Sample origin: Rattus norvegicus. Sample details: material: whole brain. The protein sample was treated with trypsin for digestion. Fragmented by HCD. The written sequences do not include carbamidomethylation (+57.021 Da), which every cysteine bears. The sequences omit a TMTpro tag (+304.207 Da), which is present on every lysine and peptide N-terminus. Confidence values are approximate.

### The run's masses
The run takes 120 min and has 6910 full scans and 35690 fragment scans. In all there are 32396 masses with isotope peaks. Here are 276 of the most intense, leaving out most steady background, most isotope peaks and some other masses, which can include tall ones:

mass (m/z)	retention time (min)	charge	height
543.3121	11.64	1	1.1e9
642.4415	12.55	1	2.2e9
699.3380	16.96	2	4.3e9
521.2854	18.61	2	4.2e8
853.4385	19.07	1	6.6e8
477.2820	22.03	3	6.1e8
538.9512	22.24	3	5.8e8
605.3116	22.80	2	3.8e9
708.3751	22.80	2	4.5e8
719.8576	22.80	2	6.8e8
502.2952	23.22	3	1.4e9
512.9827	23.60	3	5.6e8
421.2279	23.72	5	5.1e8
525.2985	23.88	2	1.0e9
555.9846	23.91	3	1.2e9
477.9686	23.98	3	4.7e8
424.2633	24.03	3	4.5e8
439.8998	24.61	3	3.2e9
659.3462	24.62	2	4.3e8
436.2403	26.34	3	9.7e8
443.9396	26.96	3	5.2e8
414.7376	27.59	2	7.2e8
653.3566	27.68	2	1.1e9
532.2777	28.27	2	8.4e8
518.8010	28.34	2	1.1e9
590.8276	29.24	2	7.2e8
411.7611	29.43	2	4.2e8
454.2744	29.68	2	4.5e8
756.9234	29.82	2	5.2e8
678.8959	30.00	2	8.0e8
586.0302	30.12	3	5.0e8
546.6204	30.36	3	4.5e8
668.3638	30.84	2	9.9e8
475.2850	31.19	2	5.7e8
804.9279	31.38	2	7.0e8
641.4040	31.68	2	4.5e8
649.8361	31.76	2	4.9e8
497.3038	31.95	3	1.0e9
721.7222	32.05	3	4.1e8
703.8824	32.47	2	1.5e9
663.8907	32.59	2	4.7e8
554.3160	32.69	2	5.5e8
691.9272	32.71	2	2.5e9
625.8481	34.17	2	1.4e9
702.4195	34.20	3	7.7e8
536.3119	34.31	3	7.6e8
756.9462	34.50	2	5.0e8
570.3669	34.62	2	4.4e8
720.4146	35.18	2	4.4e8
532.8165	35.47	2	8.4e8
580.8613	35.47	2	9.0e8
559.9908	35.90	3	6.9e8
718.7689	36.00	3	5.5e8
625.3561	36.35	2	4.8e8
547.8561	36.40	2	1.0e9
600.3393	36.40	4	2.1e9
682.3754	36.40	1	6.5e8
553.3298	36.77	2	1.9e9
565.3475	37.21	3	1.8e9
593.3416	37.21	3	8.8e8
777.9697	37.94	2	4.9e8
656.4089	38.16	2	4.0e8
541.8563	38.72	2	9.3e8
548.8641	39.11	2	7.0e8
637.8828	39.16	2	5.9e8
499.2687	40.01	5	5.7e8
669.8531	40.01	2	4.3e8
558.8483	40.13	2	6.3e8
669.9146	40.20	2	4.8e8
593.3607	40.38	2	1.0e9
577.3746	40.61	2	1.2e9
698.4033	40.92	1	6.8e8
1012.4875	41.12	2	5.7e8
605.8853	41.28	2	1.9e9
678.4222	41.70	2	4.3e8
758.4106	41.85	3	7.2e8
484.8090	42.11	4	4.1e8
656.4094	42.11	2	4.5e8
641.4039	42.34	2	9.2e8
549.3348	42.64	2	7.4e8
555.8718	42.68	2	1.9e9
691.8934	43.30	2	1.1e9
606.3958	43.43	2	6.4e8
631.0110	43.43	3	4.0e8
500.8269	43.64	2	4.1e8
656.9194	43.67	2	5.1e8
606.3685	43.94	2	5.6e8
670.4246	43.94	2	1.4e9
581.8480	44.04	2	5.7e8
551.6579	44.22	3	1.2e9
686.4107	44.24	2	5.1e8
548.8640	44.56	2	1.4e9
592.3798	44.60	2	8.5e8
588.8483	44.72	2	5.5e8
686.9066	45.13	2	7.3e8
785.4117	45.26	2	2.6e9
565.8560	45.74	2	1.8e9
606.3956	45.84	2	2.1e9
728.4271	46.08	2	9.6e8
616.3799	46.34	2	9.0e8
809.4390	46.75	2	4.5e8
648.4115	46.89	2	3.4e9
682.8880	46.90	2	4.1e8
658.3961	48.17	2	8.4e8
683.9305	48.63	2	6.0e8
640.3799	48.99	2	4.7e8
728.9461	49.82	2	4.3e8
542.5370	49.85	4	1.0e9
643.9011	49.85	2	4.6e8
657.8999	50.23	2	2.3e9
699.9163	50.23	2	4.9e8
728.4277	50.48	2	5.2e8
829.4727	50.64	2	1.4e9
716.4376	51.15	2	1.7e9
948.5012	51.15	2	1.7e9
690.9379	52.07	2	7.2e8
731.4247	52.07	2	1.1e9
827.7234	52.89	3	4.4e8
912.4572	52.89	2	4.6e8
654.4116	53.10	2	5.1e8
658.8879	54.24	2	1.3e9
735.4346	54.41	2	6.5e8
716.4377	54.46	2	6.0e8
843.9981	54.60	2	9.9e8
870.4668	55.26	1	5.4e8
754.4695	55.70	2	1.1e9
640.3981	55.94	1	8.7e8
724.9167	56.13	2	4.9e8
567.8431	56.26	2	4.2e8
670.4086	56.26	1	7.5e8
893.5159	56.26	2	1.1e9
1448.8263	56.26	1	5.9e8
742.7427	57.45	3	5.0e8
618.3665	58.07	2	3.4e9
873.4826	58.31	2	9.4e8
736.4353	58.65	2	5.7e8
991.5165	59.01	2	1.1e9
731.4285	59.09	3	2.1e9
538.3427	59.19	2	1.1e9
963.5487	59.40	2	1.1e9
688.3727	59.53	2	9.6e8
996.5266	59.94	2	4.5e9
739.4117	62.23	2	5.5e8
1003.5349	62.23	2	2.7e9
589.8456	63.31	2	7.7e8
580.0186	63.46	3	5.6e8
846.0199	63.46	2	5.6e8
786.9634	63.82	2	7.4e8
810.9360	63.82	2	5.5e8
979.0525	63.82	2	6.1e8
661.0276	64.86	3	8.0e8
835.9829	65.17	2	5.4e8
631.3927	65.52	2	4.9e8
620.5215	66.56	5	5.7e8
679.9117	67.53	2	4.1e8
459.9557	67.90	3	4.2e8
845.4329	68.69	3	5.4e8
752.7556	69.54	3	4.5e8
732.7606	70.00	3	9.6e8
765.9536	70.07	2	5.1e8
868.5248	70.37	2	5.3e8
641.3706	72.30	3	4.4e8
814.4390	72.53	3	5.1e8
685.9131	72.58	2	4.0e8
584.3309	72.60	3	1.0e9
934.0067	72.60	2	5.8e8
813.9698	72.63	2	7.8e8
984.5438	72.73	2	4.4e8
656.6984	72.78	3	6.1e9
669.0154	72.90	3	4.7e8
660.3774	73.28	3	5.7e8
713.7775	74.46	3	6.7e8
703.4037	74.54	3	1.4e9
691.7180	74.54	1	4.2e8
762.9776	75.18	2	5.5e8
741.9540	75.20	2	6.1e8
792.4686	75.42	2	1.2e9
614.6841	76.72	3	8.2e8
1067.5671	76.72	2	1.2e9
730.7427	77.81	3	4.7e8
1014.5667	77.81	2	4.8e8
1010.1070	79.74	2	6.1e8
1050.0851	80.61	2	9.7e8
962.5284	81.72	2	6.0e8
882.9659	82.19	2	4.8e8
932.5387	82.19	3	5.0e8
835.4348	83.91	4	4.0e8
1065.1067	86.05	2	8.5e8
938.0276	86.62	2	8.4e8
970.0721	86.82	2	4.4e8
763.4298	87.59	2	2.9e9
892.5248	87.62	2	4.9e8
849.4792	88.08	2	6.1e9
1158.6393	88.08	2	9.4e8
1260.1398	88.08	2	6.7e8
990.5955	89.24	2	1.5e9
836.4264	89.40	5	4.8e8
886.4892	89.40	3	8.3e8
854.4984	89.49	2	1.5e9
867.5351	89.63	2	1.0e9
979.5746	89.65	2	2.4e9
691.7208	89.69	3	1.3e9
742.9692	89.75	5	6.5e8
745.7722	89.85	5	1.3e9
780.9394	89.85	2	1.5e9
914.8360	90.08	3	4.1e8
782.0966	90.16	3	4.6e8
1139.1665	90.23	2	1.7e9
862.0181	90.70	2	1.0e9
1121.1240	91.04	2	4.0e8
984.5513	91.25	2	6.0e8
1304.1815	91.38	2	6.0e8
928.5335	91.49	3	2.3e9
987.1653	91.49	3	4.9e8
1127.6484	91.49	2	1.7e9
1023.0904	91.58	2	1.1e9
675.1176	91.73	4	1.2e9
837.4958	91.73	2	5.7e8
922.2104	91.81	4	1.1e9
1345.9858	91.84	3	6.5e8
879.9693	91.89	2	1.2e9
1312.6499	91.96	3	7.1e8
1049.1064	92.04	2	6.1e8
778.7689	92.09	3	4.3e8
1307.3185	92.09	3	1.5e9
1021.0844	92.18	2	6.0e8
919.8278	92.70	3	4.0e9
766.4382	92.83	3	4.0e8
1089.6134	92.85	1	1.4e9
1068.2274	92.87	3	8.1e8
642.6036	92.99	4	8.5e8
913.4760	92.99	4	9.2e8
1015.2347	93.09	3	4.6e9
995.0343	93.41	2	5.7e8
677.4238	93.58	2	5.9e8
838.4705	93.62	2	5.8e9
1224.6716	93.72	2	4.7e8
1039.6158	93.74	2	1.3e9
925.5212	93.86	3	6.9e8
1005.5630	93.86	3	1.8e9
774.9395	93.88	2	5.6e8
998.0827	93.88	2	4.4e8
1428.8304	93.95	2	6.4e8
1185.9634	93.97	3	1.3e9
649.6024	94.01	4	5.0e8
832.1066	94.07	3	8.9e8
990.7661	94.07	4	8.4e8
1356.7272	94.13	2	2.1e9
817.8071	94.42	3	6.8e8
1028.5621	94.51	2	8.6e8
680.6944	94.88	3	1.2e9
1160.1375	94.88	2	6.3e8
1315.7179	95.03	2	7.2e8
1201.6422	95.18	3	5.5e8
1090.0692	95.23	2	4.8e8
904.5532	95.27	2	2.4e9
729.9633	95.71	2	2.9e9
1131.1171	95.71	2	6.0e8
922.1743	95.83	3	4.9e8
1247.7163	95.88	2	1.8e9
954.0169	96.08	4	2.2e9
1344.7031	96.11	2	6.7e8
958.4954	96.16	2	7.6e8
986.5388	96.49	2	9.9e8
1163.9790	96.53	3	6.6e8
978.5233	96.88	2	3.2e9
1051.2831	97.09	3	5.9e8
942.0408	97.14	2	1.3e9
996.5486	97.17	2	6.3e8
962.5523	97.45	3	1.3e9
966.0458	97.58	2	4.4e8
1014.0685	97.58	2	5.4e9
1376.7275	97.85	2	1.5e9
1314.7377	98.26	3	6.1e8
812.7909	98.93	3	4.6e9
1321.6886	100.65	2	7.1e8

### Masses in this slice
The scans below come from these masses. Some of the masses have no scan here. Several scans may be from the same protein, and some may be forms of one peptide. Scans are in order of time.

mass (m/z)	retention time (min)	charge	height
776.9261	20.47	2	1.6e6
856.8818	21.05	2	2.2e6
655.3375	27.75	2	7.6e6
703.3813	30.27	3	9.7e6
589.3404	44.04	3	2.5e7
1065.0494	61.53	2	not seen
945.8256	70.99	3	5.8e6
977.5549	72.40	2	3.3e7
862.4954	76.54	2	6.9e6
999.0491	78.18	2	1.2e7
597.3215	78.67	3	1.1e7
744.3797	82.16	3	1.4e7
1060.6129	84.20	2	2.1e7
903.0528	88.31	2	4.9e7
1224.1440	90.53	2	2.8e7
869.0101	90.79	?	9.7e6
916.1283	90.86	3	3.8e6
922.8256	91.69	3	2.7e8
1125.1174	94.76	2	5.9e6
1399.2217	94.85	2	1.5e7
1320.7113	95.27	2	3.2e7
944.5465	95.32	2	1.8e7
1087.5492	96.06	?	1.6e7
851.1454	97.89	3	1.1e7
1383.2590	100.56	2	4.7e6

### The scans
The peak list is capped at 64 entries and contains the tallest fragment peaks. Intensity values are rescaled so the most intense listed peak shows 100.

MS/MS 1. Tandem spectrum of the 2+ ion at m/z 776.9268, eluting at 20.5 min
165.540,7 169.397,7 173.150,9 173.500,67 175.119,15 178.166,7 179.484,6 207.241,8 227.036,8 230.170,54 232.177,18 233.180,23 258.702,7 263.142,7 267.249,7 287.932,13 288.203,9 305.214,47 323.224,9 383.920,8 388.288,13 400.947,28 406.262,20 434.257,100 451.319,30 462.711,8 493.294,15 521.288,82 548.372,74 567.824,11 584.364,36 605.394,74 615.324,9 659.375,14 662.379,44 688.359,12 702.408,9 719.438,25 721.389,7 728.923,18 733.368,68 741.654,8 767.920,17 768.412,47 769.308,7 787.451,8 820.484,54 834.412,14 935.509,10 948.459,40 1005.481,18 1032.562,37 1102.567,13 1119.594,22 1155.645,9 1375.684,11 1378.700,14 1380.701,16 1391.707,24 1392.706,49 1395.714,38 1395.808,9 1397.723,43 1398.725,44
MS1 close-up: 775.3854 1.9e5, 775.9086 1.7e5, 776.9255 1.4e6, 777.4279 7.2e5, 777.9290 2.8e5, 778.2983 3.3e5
Proposed sequence: ESPDTNGPK
Confidence in the match: secure, 99%
Peak annotations:
y1	451.319
y2	548.372
y3	605.394
y4	719.438
y5	820.484
y6	935.509
y7	1032.562
y8	1119.594
b1	434.257
b2	521.288
b4	733.368
b5	834.412
b6	948.459
b7	1005.481
y4-NH3	702.408
y8-NH3	1102.567
a1	406.262
a2	493.294
precursor-H2O++	767.920
precursor-NH3++	768.412
whole tag	305.214

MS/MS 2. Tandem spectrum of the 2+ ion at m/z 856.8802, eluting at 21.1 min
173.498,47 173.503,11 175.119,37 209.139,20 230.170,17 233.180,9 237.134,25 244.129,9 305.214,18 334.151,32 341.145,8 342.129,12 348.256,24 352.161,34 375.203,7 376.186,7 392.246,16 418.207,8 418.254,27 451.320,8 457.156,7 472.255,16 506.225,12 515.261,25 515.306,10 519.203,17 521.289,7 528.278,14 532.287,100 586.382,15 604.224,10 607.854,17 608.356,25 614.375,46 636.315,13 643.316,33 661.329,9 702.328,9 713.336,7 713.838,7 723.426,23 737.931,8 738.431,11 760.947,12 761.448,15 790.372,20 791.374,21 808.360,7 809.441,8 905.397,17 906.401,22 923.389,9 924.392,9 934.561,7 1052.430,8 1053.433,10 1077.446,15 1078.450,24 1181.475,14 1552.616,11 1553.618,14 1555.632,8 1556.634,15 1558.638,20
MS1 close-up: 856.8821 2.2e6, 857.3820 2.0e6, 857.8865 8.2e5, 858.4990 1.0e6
Proposed sequence: SEDGDDEEPPYR
Confidence in the match: secure, 99%
Peak annotations:
y1	175.119
y4	532.287
y5	661.329
y6	790.372
y7	905.397
y9	1077.446
b1	392.246
b2	521.289
b3	636.315
b5	808.360
b6	923.389
b7	1052.430
b8	1181.475
y3-NH3	418.207
y4-NH3	515.261
y5-H2O	643.316
whole tag	305.214
b6 isotope	924.392
b7 isotope	1053.433

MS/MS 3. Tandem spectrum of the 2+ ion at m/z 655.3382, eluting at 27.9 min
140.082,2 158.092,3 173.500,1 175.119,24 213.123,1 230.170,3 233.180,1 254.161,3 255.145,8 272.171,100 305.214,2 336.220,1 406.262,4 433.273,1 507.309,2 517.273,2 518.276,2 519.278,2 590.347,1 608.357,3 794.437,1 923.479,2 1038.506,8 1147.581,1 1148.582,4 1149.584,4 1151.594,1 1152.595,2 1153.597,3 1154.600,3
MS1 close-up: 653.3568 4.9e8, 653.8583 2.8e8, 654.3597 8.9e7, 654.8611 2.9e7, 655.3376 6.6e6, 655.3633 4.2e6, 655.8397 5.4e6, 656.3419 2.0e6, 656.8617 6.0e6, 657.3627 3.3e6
Proposed sequence: TTTWEDPR
Confidence in the match: secure, 99%
Peak annotations:
y1	175.119
y2	272.171
b1	406.262
b2	507.309
b3	608.357
b4	794.437
b5	923.479
b6	1038.506
y1-NH3	158.092
y2-H2O	254.161
y2-NH3	255.145
b3-H2O	590.347
whole tag	305.214

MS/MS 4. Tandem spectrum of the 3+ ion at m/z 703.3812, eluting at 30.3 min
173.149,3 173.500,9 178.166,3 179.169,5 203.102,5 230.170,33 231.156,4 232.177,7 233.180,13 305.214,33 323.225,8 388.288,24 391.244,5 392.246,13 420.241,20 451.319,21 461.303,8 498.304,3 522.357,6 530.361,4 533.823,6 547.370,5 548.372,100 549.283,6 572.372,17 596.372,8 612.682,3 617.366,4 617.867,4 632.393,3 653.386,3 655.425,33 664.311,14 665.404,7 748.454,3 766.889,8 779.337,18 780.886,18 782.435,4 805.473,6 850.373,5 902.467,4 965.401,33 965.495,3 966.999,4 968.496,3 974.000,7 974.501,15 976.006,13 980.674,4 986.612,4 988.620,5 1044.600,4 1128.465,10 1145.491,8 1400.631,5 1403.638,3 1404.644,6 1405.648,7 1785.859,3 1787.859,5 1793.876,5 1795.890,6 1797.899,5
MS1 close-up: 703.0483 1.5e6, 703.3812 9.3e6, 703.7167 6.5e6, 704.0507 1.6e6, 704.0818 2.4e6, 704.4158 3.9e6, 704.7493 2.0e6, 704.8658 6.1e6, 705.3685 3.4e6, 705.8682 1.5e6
Proposed sequence: DEDDADYKPK
Confidence in the match: secure, 99%
Peak annotations:
y1	451.319
y2	548.372
y3	980.674
y4++	572.372
y6++	665.404
b1	420.241
b2	549.283
b3	664.311
b4	779.337
b5	850.373
b6	965.401
b7	1128.465
b8++	780.886
y2-H2O	530.361
a1	392.246
int. YK	596.372
int. ADYK	782.435
whole tag	305.214

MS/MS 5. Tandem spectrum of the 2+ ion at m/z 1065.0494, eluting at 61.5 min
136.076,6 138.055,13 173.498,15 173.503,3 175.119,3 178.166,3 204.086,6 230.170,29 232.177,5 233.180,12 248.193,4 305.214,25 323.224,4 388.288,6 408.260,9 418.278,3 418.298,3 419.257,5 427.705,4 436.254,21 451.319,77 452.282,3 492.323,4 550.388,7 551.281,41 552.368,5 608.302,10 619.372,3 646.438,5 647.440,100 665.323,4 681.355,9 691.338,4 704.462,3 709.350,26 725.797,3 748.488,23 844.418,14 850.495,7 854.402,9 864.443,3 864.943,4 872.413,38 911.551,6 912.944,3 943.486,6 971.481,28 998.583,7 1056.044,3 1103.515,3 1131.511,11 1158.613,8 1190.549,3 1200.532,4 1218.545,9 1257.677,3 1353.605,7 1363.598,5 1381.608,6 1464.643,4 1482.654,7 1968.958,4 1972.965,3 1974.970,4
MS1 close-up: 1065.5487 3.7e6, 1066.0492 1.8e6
Proposed sequence: MDGTYVCSYTPVK
Confidence in the match: secure, 99%
Peak annotations:
y1	451.319
y2	550.388
y3	647.440
y4	748.488
y5	911.551
y6	998.583
y7	1158.613
y8	1257.677
b1	436.254
b2	551.281
b3	608.302
b4	709.350
b5	872.413
b6	971.481
b7	1131.511
b8	1218.545
b9	1381.608
b10	1482.654
b4-H2O	691.338
b5-H2O	854.402
b8-H2O	1200.532
b9-H2O	1363.598
b10-H2O	1464.643
a1	408.260
a4	681.355
a5	844.418
a6	943.486
a7	1103.515
a8	1190.549
a9	1353.605
precursor-H2O++	1056.044
Imm-Y	136.076
whole tag	305.214

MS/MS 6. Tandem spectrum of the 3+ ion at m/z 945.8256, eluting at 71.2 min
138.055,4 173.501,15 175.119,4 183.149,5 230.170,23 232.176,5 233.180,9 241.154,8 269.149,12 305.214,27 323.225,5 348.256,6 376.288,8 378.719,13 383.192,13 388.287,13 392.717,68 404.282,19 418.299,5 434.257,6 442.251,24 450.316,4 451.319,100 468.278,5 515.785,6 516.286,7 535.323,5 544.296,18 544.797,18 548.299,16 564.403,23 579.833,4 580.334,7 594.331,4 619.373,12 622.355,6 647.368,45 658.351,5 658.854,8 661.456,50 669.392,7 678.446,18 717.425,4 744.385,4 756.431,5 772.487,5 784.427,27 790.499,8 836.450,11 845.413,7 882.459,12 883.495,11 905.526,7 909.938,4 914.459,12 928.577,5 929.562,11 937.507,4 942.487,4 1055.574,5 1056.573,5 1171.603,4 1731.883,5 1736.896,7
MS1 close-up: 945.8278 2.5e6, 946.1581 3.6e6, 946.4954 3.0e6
Proposed sequence: ENVHVFGVEGNSDELDEPIK
Confidence in the match: secure, 99%
Peak annotations:
y1	451.319
y2	564.403
y3	661.456
y4	790.499
y5	905.526
b1	434.257
b2	548.299
b3	647.368
b4	784.427
b4++	392.717
b5	883.495
b5++	442.251
b6++	515.785
b7++	544.296
b9++	658.351
y4-H2O	772.487
a3	619.373
a4	756.431
whole tag	305.214
b6++ isotope	516.286
b7++ isotope	544.797
b9++ isotope	658.854

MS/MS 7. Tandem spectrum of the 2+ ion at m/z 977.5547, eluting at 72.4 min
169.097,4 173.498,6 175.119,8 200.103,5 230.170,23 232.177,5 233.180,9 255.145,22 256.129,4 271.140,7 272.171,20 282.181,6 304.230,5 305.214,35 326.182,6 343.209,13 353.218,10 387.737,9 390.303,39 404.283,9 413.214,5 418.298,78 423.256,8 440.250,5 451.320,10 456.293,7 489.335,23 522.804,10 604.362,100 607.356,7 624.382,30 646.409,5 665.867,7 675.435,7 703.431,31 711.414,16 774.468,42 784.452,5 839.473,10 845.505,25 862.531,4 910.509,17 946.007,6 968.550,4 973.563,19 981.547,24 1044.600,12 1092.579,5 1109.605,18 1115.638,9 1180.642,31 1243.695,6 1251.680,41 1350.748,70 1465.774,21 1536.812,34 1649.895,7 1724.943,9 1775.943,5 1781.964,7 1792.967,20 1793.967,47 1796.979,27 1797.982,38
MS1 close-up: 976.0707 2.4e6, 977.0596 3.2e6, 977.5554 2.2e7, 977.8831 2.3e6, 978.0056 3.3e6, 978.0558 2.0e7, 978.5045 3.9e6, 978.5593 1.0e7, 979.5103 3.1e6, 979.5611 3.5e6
Proposed sequence: LADVAAQAAQSPALAPR
Confidence in the match: secure, 99%
Peak annotations:
y1	175.119
y2	272.171
y3	343.209
y4	456.293
y6	624.382
y7	711.414
y8	839.473
y9	910.509
y10	981.547
y11	1109.605
y12	1180.642
y13	1251.680
y14	1350.748
y15	1465.774
y16	1536.812
b1	418.298
b2	489.335
b3	604.362
b4	703.431
b5	774.468
b6	845.505
b7	973.563
b8	1044.600
b9	1115.638
b10	1243.695
y2-NH3	255.145
y3-NH3	326.182
y6-NH3	607.356
y11-NH3	1092.579
a1	390.303
a4	675.435
precursor-H2O++	968.550
int. PA	169.097
int. AQ	200.103
int. SPA	256.129
int. AAQ	271.140
int. PAL	282.181
int. PALA	353.218
whole tag	305.214

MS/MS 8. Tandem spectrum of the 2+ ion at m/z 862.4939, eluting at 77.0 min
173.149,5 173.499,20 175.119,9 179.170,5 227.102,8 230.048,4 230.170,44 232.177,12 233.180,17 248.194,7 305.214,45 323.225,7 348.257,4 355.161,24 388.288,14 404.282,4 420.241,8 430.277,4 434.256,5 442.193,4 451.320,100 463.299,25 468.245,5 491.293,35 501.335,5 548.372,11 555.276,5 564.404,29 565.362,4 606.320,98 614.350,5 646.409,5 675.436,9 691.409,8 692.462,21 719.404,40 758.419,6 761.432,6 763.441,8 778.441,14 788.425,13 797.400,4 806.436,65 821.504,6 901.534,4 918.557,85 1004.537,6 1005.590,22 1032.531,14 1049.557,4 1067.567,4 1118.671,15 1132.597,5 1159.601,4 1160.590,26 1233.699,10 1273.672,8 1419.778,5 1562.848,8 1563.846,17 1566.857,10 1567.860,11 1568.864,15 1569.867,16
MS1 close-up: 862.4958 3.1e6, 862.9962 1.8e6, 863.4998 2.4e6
Proposed sequence: WDLSPEQIK
Confidence in the match: secure, 99%
Peak annotations:
y1	451.320
y2	564.404
y3	692.462
y4	821.504
y5	918.557
y6	1005.590
y7	1118.671
y8	1233.699
b1	491.293
b2	606.320
b3	719.404
b4	806.436
b6	1032.531
b7	1160.590
b8	1273.672
y3-NH3	675.436
y5-NH3	901.534
b4-H2O	788.425
a1	463.299
a3	691.409
a4	778.441
a6	1004.537
a7	1132.597
int. PE	227.102
int. PEQ	355.161
int. SPEQ	442.193
int. PEQI	468.245
whole tag	305.214

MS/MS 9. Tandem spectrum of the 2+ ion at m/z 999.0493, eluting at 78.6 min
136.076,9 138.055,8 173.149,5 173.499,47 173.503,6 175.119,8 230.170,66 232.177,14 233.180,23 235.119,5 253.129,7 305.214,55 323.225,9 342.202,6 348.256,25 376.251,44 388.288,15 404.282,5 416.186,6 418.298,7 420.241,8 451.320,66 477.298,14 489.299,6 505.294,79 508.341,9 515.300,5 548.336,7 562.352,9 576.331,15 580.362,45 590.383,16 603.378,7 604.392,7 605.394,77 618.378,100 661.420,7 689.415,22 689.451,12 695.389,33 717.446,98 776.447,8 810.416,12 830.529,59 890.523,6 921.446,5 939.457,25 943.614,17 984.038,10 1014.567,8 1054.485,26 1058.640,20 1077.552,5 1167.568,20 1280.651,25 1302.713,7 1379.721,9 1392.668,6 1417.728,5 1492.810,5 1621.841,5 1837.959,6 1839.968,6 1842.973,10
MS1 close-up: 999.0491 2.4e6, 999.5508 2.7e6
Proposed sequence: AELVLIDEDDEK
Confidence in the match: secure, 99%
Peak annotations:
y1	451.320
y2	580.362
y3	695.389
y4	810.416
y5	939.457
y6	1054.485
y7	1167.568
y8	1280.651
y9	1379.721
y10	1492.810
y11	1621.841
b1	376.251
b2	505.294
b3	618.378
b4	717.446
b5	830.529
b6	943.614
b7	1058.640
b9	1302.713
b10	1417.728
y2-H2O	562.352
y5-H2O	921.446
a1	348.256
a2	477.298
a3	590.383
a4	689.451
int. ELV	342.202
whole tag	305.214

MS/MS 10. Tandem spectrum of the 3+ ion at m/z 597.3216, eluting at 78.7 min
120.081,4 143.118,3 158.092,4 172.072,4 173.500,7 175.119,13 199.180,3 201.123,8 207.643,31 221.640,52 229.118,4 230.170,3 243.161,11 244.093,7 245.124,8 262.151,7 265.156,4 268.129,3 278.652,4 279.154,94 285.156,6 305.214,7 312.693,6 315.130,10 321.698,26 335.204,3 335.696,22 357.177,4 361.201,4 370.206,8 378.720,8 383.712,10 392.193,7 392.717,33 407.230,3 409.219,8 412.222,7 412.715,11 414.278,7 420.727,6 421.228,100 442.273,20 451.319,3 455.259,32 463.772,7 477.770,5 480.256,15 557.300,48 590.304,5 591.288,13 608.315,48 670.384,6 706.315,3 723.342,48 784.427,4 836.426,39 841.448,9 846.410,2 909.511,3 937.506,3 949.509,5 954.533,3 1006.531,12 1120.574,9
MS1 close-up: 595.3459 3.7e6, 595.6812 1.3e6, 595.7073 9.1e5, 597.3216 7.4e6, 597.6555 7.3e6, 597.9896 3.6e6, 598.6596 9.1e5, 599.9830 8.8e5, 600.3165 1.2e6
Proposed sequence: HDLNGLIDQAFSR
Confidence in the match: secure, 99%
Peak annotations:
y1	175.119
y2	262.151
y3	409.219
y4	480.256
y5	608.315
y6	723.342
y7	836.426
y8	949.509
y9	1006.531
y10	1120.574
b1	442.273
b1++	221.640
b2	557.300
b2++	279.154
b3	670.384
b3++	335.696
b4	784.427
b4++	392.717
b5	841.448
b5++	421.228
b6	954.533
b6++	477.770
y1-NH3	158.092
y2-NH3	245.124
y3-NH3	392.193
y5-H2O	590.304
y5-NH3	591.288
y6-NH3	706.315
b4-H2O++	383.712
b5-H2O++	412.222
b5-NH3++	412.715
b6-NH3	937.506
a1	414.278
int. NG	172.072
int. DL-CO	201.123
int. DL	229.118
int. DQ	244.093
int. LNG	285.156
int. DQA	315.130
int. IDQ	357.177
Imm-F	120.081
whole tag	305.214

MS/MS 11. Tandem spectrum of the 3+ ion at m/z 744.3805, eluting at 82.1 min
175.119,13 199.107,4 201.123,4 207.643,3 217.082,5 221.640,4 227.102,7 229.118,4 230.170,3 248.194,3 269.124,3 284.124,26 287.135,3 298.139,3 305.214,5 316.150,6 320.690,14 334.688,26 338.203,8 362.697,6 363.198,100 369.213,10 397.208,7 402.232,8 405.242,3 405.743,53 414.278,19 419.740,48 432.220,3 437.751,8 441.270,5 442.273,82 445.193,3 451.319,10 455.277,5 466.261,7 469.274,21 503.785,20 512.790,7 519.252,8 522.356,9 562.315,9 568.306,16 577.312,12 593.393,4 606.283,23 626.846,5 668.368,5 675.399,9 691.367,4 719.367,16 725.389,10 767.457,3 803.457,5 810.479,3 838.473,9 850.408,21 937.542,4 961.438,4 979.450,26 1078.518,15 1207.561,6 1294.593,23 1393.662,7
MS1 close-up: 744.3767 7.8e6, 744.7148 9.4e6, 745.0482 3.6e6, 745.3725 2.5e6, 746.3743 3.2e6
Proposed sequence: HPEGIVSEVEMLSSQER
Confidence in the match: secure, 99%
Peak annotations:
y1	175.119
y3	432.220
y4	519.252
y5	606.283
y6	719.367
y7	850.408
y8	979.450
y9	1078.518
y10	1207.561
y11	1294.593
y12	1393.662
b1	442.273
b1++	221.640
b3	668.368
b3++	334.688
b4	725.389
b4++	363.198
b5	838.473
b5++	419.740
b6	937.542
b6++	469.274
b7++	512.790
b8++	577.312
b9++	626.846
b10++	691.367
y2-NH3	287.135
y8-H2O	961.438
b7-H2O++	503.785
b8-H2O++	568.306
a1	414.278
a5	810.479
int. PE-CO	199.107
int. LS	201.123
int. SE	217.082
int. PE	227.102
int. EV	229.118
int. PEG	284.124
int. VSE-H2O	298.139
int. VSE	316.150
int. PEGI	397.208
int. SEVE	445.193
whole tag	305.214

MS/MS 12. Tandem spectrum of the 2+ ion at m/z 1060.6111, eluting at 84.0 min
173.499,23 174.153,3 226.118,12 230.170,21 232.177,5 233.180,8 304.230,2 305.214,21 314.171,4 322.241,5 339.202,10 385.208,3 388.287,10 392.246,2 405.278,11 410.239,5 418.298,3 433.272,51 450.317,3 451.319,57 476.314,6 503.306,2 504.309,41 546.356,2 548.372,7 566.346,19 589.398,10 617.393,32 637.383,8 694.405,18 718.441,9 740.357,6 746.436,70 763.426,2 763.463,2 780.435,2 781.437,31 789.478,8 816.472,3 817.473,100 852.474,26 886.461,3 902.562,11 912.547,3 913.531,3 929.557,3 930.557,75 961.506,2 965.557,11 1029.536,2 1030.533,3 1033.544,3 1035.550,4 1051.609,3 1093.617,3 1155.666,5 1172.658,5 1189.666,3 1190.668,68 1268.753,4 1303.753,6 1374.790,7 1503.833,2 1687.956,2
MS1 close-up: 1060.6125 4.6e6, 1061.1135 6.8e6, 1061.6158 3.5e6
Proposed sequence: QALEALPQLASGADK
Confidence in the match: secure, 99%
Peak annotations:
y1	451.319
y2	566.346
y3	637.383
y4	694.405
y5	781.437
y6	852.474
y7	965.557
y8	1093.617
y9	1190.668
y10	1303.753
y11	1374.790
y12	1503.833
y14	1687.956
b1	433.272
b2	504.309
b3	617.393
b4	746.436
b5	817.473
b6	930.557
b8	1155.666
b9	1268.753
y5-H2O	763.426
y9-H2O	1172.658
b6-H2O	912.547
b6-NH3	913.531
a1	405.278
a2	476.314
a3	589.398
a4	718.441
a5	789.478
a6	902.562
precursor-H2O++	1051.609
int. PQ	226.118
int. ALE	314.171
int. LPQ	339.202
int. ALEA	385.208
int. ALPQ	410.239
whole tag	305.214

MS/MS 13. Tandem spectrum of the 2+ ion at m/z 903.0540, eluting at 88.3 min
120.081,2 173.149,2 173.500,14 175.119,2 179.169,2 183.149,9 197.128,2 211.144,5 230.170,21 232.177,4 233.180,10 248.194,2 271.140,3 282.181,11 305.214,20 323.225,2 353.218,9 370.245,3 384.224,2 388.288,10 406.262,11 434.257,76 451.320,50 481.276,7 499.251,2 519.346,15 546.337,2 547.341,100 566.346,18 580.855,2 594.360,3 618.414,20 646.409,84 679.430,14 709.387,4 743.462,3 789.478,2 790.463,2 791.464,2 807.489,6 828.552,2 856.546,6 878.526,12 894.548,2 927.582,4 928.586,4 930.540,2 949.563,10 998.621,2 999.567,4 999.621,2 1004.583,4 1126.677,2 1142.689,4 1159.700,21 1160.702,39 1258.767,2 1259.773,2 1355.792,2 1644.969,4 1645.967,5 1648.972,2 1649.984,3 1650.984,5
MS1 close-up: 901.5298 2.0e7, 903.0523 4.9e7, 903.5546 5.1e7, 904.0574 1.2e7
Proposed sequence: ELVPIAAQLDK
Confidence in the match: secure, 99%
Peak annotations:
y1	451.320
y2	566.346
y3	679.430
y4	807.489
y5	878.526
y6	949.563
y8	1159.700
y9	1258.767
b1	434.257
b2	547.341
b3	646.409
b4	743.462
b5	856.546
b6	927.582
b7	998.621
b8	1126.677
y4-H2O	789.478
y4-NH3	790.463
a1	406.262
a2	519.346
a3	618.414
a5	828.552
precursor-NH3++	894.548
int. PI-CO	183.149
int. VP	197.128
int. PI	211.144
int. AAQ	271.140
int. PIA	282.181
int. PIAA	353.218
int. IAAQ	384.224
int. PIAAQ	481.276
int. PIAAQL	594.360
whole tag	305.214
b6 isotope	928.586
b7 isotope	999.621
y9 isotope	1259.773

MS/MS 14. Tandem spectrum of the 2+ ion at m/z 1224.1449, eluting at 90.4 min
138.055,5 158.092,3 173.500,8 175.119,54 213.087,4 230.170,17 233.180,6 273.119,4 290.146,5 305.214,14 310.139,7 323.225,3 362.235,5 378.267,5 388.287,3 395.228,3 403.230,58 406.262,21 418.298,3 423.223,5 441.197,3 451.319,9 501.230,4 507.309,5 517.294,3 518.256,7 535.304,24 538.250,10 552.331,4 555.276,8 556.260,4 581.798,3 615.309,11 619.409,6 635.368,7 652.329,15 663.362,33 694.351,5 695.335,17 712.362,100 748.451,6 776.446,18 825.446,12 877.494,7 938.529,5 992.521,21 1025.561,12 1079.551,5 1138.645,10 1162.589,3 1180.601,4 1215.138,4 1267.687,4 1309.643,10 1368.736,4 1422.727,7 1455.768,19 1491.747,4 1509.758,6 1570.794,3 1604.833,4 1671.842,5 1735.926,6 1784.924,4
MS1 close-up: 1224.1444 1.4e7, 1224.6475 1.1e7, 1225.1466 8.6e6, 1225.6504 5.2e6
Proposed sequence: TEQLTDSTEISLLPPDIDR
Confidence in the match: secure, 99%
Peak annotations:
y1	175.119
y2	290.146
y3	403.230
y4	518.256
y5	615.309
y6	712.362
y7	825.446
y8	938.529
y9	1025.561
y10	1138.645
y11	1267.687
y12	1368.736
y13	1455.768
y14	1570.794
y15	1671.842
y16	1784.924
b1	406.262
b2	535.304
b3	663.362
b4	776.446
b5	877.494
b6	992.521
b7	1079.551
b8	1180.601
b9	1309.643
b10	1422.727
b11	1509.758
b13	1735.926
y1-NH3	158.092
y2-NH3	273.119
y4-NH3	501.230
y6-H2O	694.351
y6-NH3	695.335
b2-H2O	517.294
b8-H2O	1162.589
b11-H2O	1491.747
b12-H2O	1604.833
a1	378.267
a2	507.309
a3	635.368
a4	748.451
precursor-H2O++	1215.138
int. PD	213.087
int. PPD	310.139
int. LPPD	423.223
int. PDID	441.197
int. PPDID	538.250
whole tag	305.214

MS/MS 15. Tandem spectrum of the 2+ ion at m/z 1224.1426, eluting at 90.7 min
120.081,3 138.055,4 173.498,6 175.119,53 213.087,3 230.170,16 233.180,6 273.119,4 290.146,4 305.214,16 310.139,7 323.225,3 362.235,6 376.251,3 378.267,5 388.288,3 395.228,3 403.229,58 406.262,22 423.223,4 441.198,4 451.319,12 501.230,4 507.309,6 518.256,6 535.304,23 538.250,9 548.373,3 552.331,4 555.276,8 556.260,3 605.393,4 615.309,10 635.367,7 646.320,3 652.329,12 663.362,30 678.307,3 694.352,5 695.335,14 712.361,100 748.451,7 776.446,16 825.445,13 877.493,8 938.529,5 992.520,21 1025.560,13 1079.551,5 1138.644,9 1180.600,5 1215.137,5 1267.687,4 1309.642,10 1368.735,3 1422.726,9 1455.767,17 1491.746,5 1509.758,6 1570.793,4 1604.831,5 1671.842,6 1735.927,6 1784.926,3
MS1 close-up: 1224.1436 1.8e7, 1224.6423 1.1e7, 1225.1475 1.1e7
The same precursor as scan 14 and at about the same time. Recurring here: that scan's y9, y10, y11, y12, y13, y14, y15 and y16.
Proposed sequence: TEQLTDSTEISLLPPDIDR
Confidence in the match: secure, 99%
Peak annotations:
y1	175.119
y2	290.146
y3	403.229
y4	518.256
y5	615.309
y6	712.361
y7	825.445
y8	938.529
y9	1025.560
y10	1138.644
y11	1267.687
y12	1368.735
y13	1455.767
y14	1570.793
y15	1671.842
y16	1784.926
b1	406.262
b2	535.304
b3	663.362
b4	776.446
b5	877.493
b6	992.520
b7	1079.551
b8	1180.600
b9	1309.642
b10	1422.726
b11	1509.758
b13	1735.927
y2-NH3	273.119
y4-NH3	501.230
y6-H2O	694.352
y6-NH3	695.335
b11-H2O	1491.746
b12-H2O	1604.831
a1	378.267
a2	507.309
a3	635.367
a4	748.451
precursor-H2O++	1215.137
int. PD	213.087
int. PPD	310.139
int. LPPD	423.223
int. PDID	441.198
int. PPDID	538.250
whole tag	305.214

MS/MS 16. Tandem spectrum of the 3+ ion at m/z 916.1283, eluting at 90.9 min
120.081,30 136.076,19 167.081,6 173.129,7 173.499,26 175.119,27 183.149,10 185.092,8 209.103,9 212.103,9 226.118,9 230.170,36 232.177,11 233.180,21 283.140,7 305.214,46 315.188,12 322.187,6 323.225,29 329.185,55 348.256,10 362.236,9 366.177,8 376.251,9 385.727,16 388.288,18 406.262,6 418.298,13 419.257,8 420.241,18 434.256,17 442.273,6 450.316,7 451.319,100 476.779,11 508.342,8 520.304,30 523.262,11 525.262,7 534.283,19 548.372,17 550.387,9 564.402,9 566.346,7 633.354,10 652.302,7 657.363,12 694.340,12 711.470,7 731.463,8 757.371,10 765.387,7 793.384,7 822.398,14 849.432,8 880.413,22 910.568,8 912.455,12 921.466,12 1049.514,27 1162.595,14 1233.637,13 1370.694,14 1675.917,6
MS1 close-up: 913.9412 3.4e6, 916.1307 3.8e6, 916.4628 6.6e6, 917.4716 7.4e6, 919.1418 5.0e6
Proposed sequence: DNVCSPGGATIHALHFLESGGFR
Confidence in the match: secure, 99%
Peak annotations:
y1	175.119
y2	322.187
y5	523.262
y6	652.302
y7	765.387
y8	912.455
y9	1049.514
y9++	525.262
y10	1162.595
y11	1233.637
y12	1370.694
b1	420.241
b2	534.283
b3	633.354
b4	793.384
b5	880.413
b12++	757.371
b14++	849.432
int. PGG	212.103
int. PGGA	283.140
Imm-F	120.081
whole tag	305.214

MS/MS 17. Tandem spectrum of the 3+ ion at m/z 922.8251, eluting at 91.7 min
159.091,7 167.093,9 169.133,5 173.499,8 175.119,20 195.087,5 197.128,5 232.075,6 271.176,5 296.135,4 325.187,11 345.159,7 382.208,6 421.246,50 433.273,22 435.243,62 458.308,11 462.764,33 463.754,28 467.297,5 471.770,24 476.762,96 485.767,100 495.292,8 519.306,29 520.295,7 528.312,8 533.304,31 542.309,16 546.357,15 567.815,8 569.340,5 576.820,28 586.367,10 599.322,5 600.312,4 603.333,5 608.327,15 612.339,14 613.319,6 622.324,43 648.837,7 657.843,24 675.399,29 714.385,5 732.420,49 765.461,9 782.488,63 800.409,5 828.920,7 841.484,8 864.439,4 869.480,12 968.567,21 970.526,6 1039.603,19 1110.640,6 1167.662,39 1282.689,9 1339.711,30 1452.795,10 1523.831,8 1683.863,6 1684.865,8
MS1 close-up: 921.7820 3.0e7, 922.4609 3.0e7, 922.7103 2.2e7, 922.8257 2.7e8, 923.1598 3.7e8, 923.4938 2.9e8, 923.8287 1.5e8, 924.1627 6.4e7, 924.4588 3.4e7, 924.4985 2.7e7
Proposed sequence: QIEGHTICALGDGAAWPVQGLIR
Confidence in the match: secure, 99%
Peak annotations:
y1	175.119
y4	458.308
y5	586.367
y7	782.488
y8	968.567
y9	1039.603
y10	1110.640
y11	1167.662
y12	1282.689
y13	1339.711
y14	1452.795
y15	1523.831
y16	1683.863
b1	433.273
b2	546.357
b3	675.399
b4	732.420
b5	869.480
b5++	435.243
b6	970.526
b6++	485.767
b7++	542.309
b8++	622.324
b9++	657.843
b10++	714.385
b12++	800.409
b13++	828.920
b14++	864.439
y2-NH3	271.176
y5-NH3	569.340
y7-NH3	765.461
b6-H2O++	476.762
b7-H2O++	533.304
b8-H2O++	613.319
b9-H2O++	648.837
a5	841.484
int. GH-CO	167.093
int. PV-CO	169.133
int. GH	195.087
int. PV	197.128
int. CA	232.075
int. GHT	296.135
int. PVQ	325.187
int. ICA	345.159
int. PVQG	382.208
int. PVQGL	495.292
Imm-W	159.091
y16 isotope	1684.865

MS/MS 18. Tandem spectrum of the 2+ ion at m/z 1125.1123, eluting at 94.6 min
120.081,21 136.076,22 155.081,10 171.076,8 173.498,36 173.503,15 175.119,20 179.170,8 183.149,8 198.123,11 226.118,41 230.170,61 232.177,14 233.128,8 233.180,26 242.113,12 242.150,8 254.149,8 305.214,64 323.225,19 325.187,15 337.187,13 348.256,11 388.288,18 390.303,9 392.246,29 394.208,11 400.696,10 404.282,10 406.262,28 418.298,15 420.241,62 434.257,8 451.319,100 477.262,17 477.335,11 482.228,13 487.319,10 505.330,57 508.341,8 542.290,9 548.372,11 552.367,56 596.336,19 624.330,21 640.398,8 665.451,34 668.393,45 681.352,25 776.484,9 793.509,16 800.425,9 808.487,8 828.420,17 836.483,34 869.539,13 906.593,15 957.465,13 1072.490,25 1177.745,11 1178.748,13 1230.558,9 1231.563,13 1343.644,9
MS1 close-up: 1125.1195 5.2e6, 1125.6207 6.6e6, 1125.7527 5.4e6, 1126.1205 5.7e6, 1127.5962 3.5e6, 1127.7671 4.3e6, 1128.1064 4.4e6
Proposed sequence: DGFGFEDGTLLQLTK
Confidence in the match: secure, 99%
Peak annotations:
y1	451.319
y2	552.367
y3	665.451
y4	793.509
y5	906.593
y8	1177.745
b1	420.241
b2	477.262
b3	624.330
b4	681.352
b5	828.420
b6	957.465
b7	1072.490
b9	1230.558
b10	1343.644
y4-NH3	776.484
a1	392.246
a3	596.336
a5	800.425
Imm-F	120.081
whole tag	305.214
y8 isotope	1178.748
b9 isotope	1231.563

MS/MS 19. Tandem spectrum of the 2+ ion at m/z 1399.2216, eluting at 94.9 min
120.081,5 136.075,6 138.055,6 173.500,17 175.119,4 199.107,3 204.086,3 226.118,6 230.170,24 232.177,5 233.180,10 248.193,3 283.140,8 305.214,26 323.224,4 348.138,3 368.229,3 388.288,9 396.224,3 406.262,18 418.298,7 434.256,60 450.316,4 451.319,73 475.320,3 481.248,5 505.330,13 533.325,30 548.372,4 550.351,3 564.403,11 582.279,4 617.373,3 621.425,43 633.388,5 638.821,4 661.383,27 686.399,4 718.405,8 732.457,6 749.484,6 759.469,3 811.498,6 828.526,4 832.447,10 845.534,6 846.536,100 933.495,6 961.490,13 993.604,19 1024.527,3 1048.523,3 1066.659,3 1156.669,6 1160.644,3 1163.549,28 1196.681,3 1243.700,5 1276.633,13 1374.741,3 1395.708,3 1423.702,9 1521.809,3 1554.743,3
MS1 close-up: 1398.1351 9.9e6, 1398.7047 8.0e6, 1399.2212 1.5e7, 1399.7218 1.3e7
Proposed sequence: EVQGNESDLFMSYFPQGLK
Confidence in the match: secure, 99%
Peak annotations:
y1	451.319
y2	564.403
y3	621.425
y4	749.484
y5	846.536
y6	993.604
y7	1156.669
y8	1243.700
y9	1374.741
y10	1521.809
b1	434.256
b2	533.325
b3	661.383
b4	718.405
b5	832.447
b6	961.490
b7	1048.523
b8	1163.549
b9	1276.633
b10	1423.702
b11	1554.743
y4-NH3	732.457
a1	406.262
a2	505.330
a3	633.388
a6	933.495
a10	1395.708
int. PQ	226.118
int. PQG	283.140
int. PQGL	396.224
Imm-F	120.081
Imm-Y	136.075
whole tag	305.214

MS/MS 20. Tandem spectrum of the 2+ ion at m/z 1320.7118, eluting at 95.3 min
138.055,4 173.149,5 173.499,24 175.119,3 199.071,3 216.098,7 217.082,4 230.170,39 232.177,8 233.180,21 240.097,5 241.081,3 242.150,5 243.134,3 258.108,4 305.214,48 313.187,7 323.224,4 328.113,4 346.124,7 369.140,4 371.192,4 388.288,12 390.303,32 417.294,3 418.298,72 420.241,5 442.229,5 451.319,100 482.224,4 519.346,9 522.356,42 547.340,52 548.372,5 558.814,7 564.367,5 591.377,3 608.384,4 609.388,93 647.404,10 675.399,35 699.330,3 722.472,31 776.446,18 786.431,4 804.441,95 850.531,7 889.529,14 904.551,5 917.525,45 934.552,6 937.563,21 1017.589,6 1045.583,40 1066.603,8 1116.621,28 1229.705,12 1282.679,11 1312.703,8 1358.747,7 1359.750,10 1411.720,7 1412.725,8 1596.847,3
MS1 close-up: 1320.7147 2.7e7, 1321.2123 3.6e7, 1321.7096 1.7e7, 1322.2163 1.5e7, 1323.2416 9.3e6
Proposed sequence: LEQEIQALESEESQISAK
Confidence in the match: secure, 99%
Peak annotations:
y1	451.319
y2	522.356
y3	609.388
y4	722.472
y5	850.531
y6	937.563
y7	1066.603
y9	1282.679
y10	1411.720
b1	418.298
b2	547.340
b3	675.399
b4	804.441
b5	917.525
b6	1045.583
b7	1116.621
b8	1229.705
b9	1358.747
y3-H2O	591.377
b4-H2O	786.431
a1	390.303
a2	519.346
a3	647.404
a4	776.446
a5	889.529
a6	1017.589
int. ES-H2O	199.071
int. SQ	216.098
int. ES	217.082
int. EQ-H2O	240.097
int. IQ	242.150
int. EI	243.134
int. EQ	258.108
int. IQA	313.187
int. ESE-H2O	328.113
int. ESE	346.124
int. QEI	371.192
int. EIQA	442.229
whole tag	305.214
b9 isotope	1359.750
y10 isotope	1412.725

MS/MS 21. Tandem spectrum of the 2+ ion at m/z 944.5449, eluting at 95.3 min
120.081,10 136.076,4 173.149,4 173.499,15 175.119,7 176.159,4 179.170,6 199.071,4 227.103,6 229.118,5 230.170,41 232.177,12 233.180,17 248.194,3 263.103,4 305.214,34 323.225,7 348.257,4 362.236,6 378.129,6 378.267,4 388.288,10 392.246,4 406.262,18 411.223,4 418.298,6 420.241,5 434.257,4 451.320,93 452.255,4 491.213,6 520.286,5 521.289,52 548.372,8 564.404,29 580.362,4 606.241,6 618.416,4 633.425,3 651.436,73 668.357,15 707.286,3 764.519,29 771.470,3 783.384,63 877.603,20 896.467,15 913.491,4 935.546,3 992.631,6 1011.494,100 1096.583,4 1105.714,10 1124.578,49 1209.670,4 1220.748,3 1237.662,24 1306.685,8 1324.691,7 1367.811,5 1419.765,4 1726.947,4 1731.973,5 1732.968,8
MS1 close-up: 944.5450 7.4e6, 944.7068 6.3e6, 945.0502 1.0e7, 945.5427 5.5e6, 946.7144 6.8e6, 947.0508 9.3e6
Proposed sequence: TDFDLDIISLK
Confidence in the match: secure, 99%
Peak annotations:
y1	451.320
y2	564.404
y3	651.436
y4	764.519
y5	877.603
y6	992.631
y7	1105.714
y8	1220.748
y9	1367.811
b1	406.262
b2	521.289
b3	668.357
b4	783.384
b5	896.467
b6	1011.494
b7	1124.578
b8	1237.662
b9	1324.691
y3-H2O	633.425
b9-H2O	1306.685
b10-H2O	1419.765
a1	378.267
a7	1096.583
a8	1209.670
precursor-H2O++	935.546
int. DL	229.118
int. DF	263.103
int. DFD	378.129
int. DFDL	491.213
Imm-F	120.081
whole tag	305.214

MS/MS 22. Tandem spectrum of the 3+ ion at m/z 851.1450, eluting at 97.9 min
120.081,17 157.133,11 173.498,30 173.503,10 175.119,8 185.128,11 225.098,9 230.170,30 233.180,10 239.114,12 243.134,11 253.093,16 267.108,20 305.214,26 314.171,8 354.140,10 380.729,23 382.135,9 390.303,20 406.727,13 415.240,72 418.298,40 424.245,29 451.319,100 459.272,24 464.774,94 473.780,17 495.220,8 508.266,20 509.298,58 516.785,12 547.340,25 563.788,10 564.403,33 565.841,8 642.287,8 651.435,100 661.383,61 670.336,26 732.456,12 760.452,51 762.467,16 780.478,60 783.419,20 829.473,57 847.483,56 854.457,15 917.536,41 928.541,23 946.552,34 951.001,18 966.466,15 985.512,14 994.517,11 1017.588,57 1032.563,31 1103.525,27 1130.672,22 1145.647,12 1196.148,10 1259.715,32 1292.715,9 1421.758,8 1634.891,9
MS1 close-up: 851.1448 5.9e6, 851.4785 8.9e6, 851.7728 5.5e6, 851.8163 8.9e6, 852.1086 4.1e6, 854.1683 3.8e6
Proposed sequence: LENVSVALEFLDHESIK
Confidence in the match: secure, 99%
Peak annotations:
y1	451.319
y2	564.403
y3	651.435
y4	780.478
y5	917.536
y5++	459.272
y6	1032.563
y6++	516.785
y7	1145.647
y8	1292.715
y9	1421.758
b1	418.298
b2	547.340
b3	661.383
b4	760.452
b5	847.483
b6	946.552
b7	1017.588
b8	1130.672
b9	1259.715
b12	1634.891
b14++	951.001
b15++	994.517
y4-H2O	762.467
b5-H2O	829.473
b6-H2O	928.541
b15-H2O++	985.512
a1	390.303
a4	732.456
int. AL-CO	157.133
int. AL	185.128
int. DH-CO	225.098
int. HE-CO	239.114
int. LE	243.134
int. DH	253.093
int. HE	267.108
int. ALE	314.171
int. HES	354.140
int. DHE	382.135
int. LDHE	495.220
Imm-F	120.081
whole tag	305.214

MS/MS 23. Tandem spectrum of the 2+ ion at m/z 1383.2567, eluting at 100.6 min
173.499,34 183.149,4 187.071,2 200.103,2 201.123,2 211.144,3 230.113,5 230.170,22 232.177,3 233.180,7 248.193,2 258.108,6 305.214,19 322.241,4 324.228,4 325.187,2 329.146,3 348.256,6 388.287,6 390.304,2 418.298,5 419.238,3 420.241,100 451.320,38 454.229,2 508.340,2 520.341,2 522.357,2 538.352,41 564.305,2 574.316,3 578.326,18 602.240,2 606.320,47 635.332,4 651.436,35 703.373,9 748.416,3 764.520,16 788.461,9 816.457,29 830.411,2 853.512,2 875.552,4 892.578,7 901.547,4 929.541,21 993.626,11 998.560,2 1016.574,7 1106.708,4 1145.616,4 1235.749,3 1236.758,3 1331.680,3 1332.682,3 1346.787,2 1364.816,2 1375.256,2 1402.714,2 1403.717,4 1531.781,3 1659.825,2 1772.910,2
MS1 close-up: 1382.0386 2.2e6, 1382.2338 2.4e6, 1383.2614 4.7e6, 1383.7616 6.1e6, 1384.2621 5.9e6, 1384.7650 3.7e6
Proposed sequence: DWPLLSEGEAQELTQILSK
Confidence in the match: secure, 99%
Peak annotations:
y1	451.320
y2	538.352
y3	651.436
y4	764.520
y5	892.578
y6	993.626
y7	1106.708
y8	1235.749
b1	420.241
b2	606.320
b3	703.373
b4	816.457
b5	929.541
b6	1016.574
b7	1145.616
b9	1331.680
b10	1402.714
b12	1659.825
b13	1772.910
y2-H2O	520.341
y5-NH3	875.552
y9-NH3	1346.787
b6-H2O	998.560
a2	578.326
a4	788.461
a5	901.547
int. PL-CO	183.149
int. EG	187.071
int. AQ	200.103
int. LS	201.123
int. PL	211.144
int. TQ	230.113
int. QE	258.108
int. PLL	324.228
int. EAQ	329.146
whole tag	305.214
y8 isotope	1236.758
b9 isotope	1332.682
b10 isotope	1403.717

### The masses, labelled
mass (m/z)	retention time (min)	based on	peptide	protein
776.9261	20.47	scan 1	ESPDTNGPK	Akap12
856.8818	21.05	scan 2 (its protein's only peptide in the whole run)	SEDGDDEEPPYR	Sash1 (rests on one peptide)
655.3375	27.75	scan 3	TTTWEDPR	Nedd4l
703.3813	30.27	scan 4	DEDDADYKPK	Top1
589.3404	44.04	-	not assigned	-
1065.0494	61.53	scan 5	MDGTYVCSYTPVK	Flnb
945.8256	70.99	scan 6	ENVHVFGVEGNSDELDEPIK	Thnsl2
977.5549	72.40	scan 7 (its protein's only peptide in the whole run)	LADVAAQAAQSPALAPR	Eef1d (or a close relative) (rests on one peptide)
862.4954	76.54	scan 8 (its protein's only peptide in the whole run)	WDLSPEQIK	Nln (rests on one peptide)
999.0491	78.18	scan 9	AELVLIDEDDEK	Pakap
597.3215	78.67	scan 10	HDLNGLIDQAFSR	Thnsl2
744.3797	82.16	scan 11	HPEGIVSEVEMLSSQER	Akap12
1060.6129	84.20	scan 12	QALEALPQLASGADK	Exoc2
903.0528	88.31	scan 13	ELVPIAAQLDK	Acads
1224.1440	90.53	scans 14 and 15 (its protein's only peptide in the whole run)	TEQLTDSTEISLLPPDIDR	Gpd2 (rests on one peptide)
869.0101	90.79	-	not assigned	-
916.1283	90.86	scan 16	DNVCSPGGATIHALHFLESGGFR	Pycr2
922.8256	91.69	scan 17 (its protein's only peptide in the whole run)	QIEGHTICALGDGAAWPVQGLIR	Ndufv1 (rests on one peptide)
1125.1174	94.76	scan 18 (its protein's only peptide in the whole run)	DGFGFEDGTLLQLTK	Entpd5 (rests on one peptide)
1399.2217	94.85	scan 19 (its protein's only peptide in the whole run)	EVQGNESDLFMSYFPQGLK	Capg (rests on one peptide)
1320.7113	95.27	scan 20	LEQEIQALESEESQISAK	Pakap
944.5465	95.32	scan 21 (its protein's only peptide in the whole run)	TDFDLDIISLK	Grik3 (rests on one peptide)
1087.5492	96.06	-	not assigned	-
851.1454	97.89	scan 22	LENVSVALEFLDHESIK	Flnb
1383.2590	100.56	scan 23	DWPLLSEGEAQELTQILSK	Snap47

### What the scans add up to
- Scans 1 and 11: 2 peptides of A-kinase anchor protein 12 (Akap12, Q5QD51). These scans cover residues 478-494 and 1636-1644 of its 1687 residues.
- Scans 5 and 22: 2 peptides of Filamin B (Flnb, A0A0G2JXT8). These scans cover residues 77-93 and 700-712 of its 2602 residues.
- Scans 6 and 10: 2 peptides of Threonine synthase-like 2 (Thnsl2, Q5M7T9). These scans cover residues 71-83 and 184-203 of its 485 residues.
- Scans 9 and 20: 2 peptides of Paralemmin A kinase anchor protein (Pakap, A0A8I6A5A3). These scans cover residues 89-106 and 305-316 of its 1299 residues.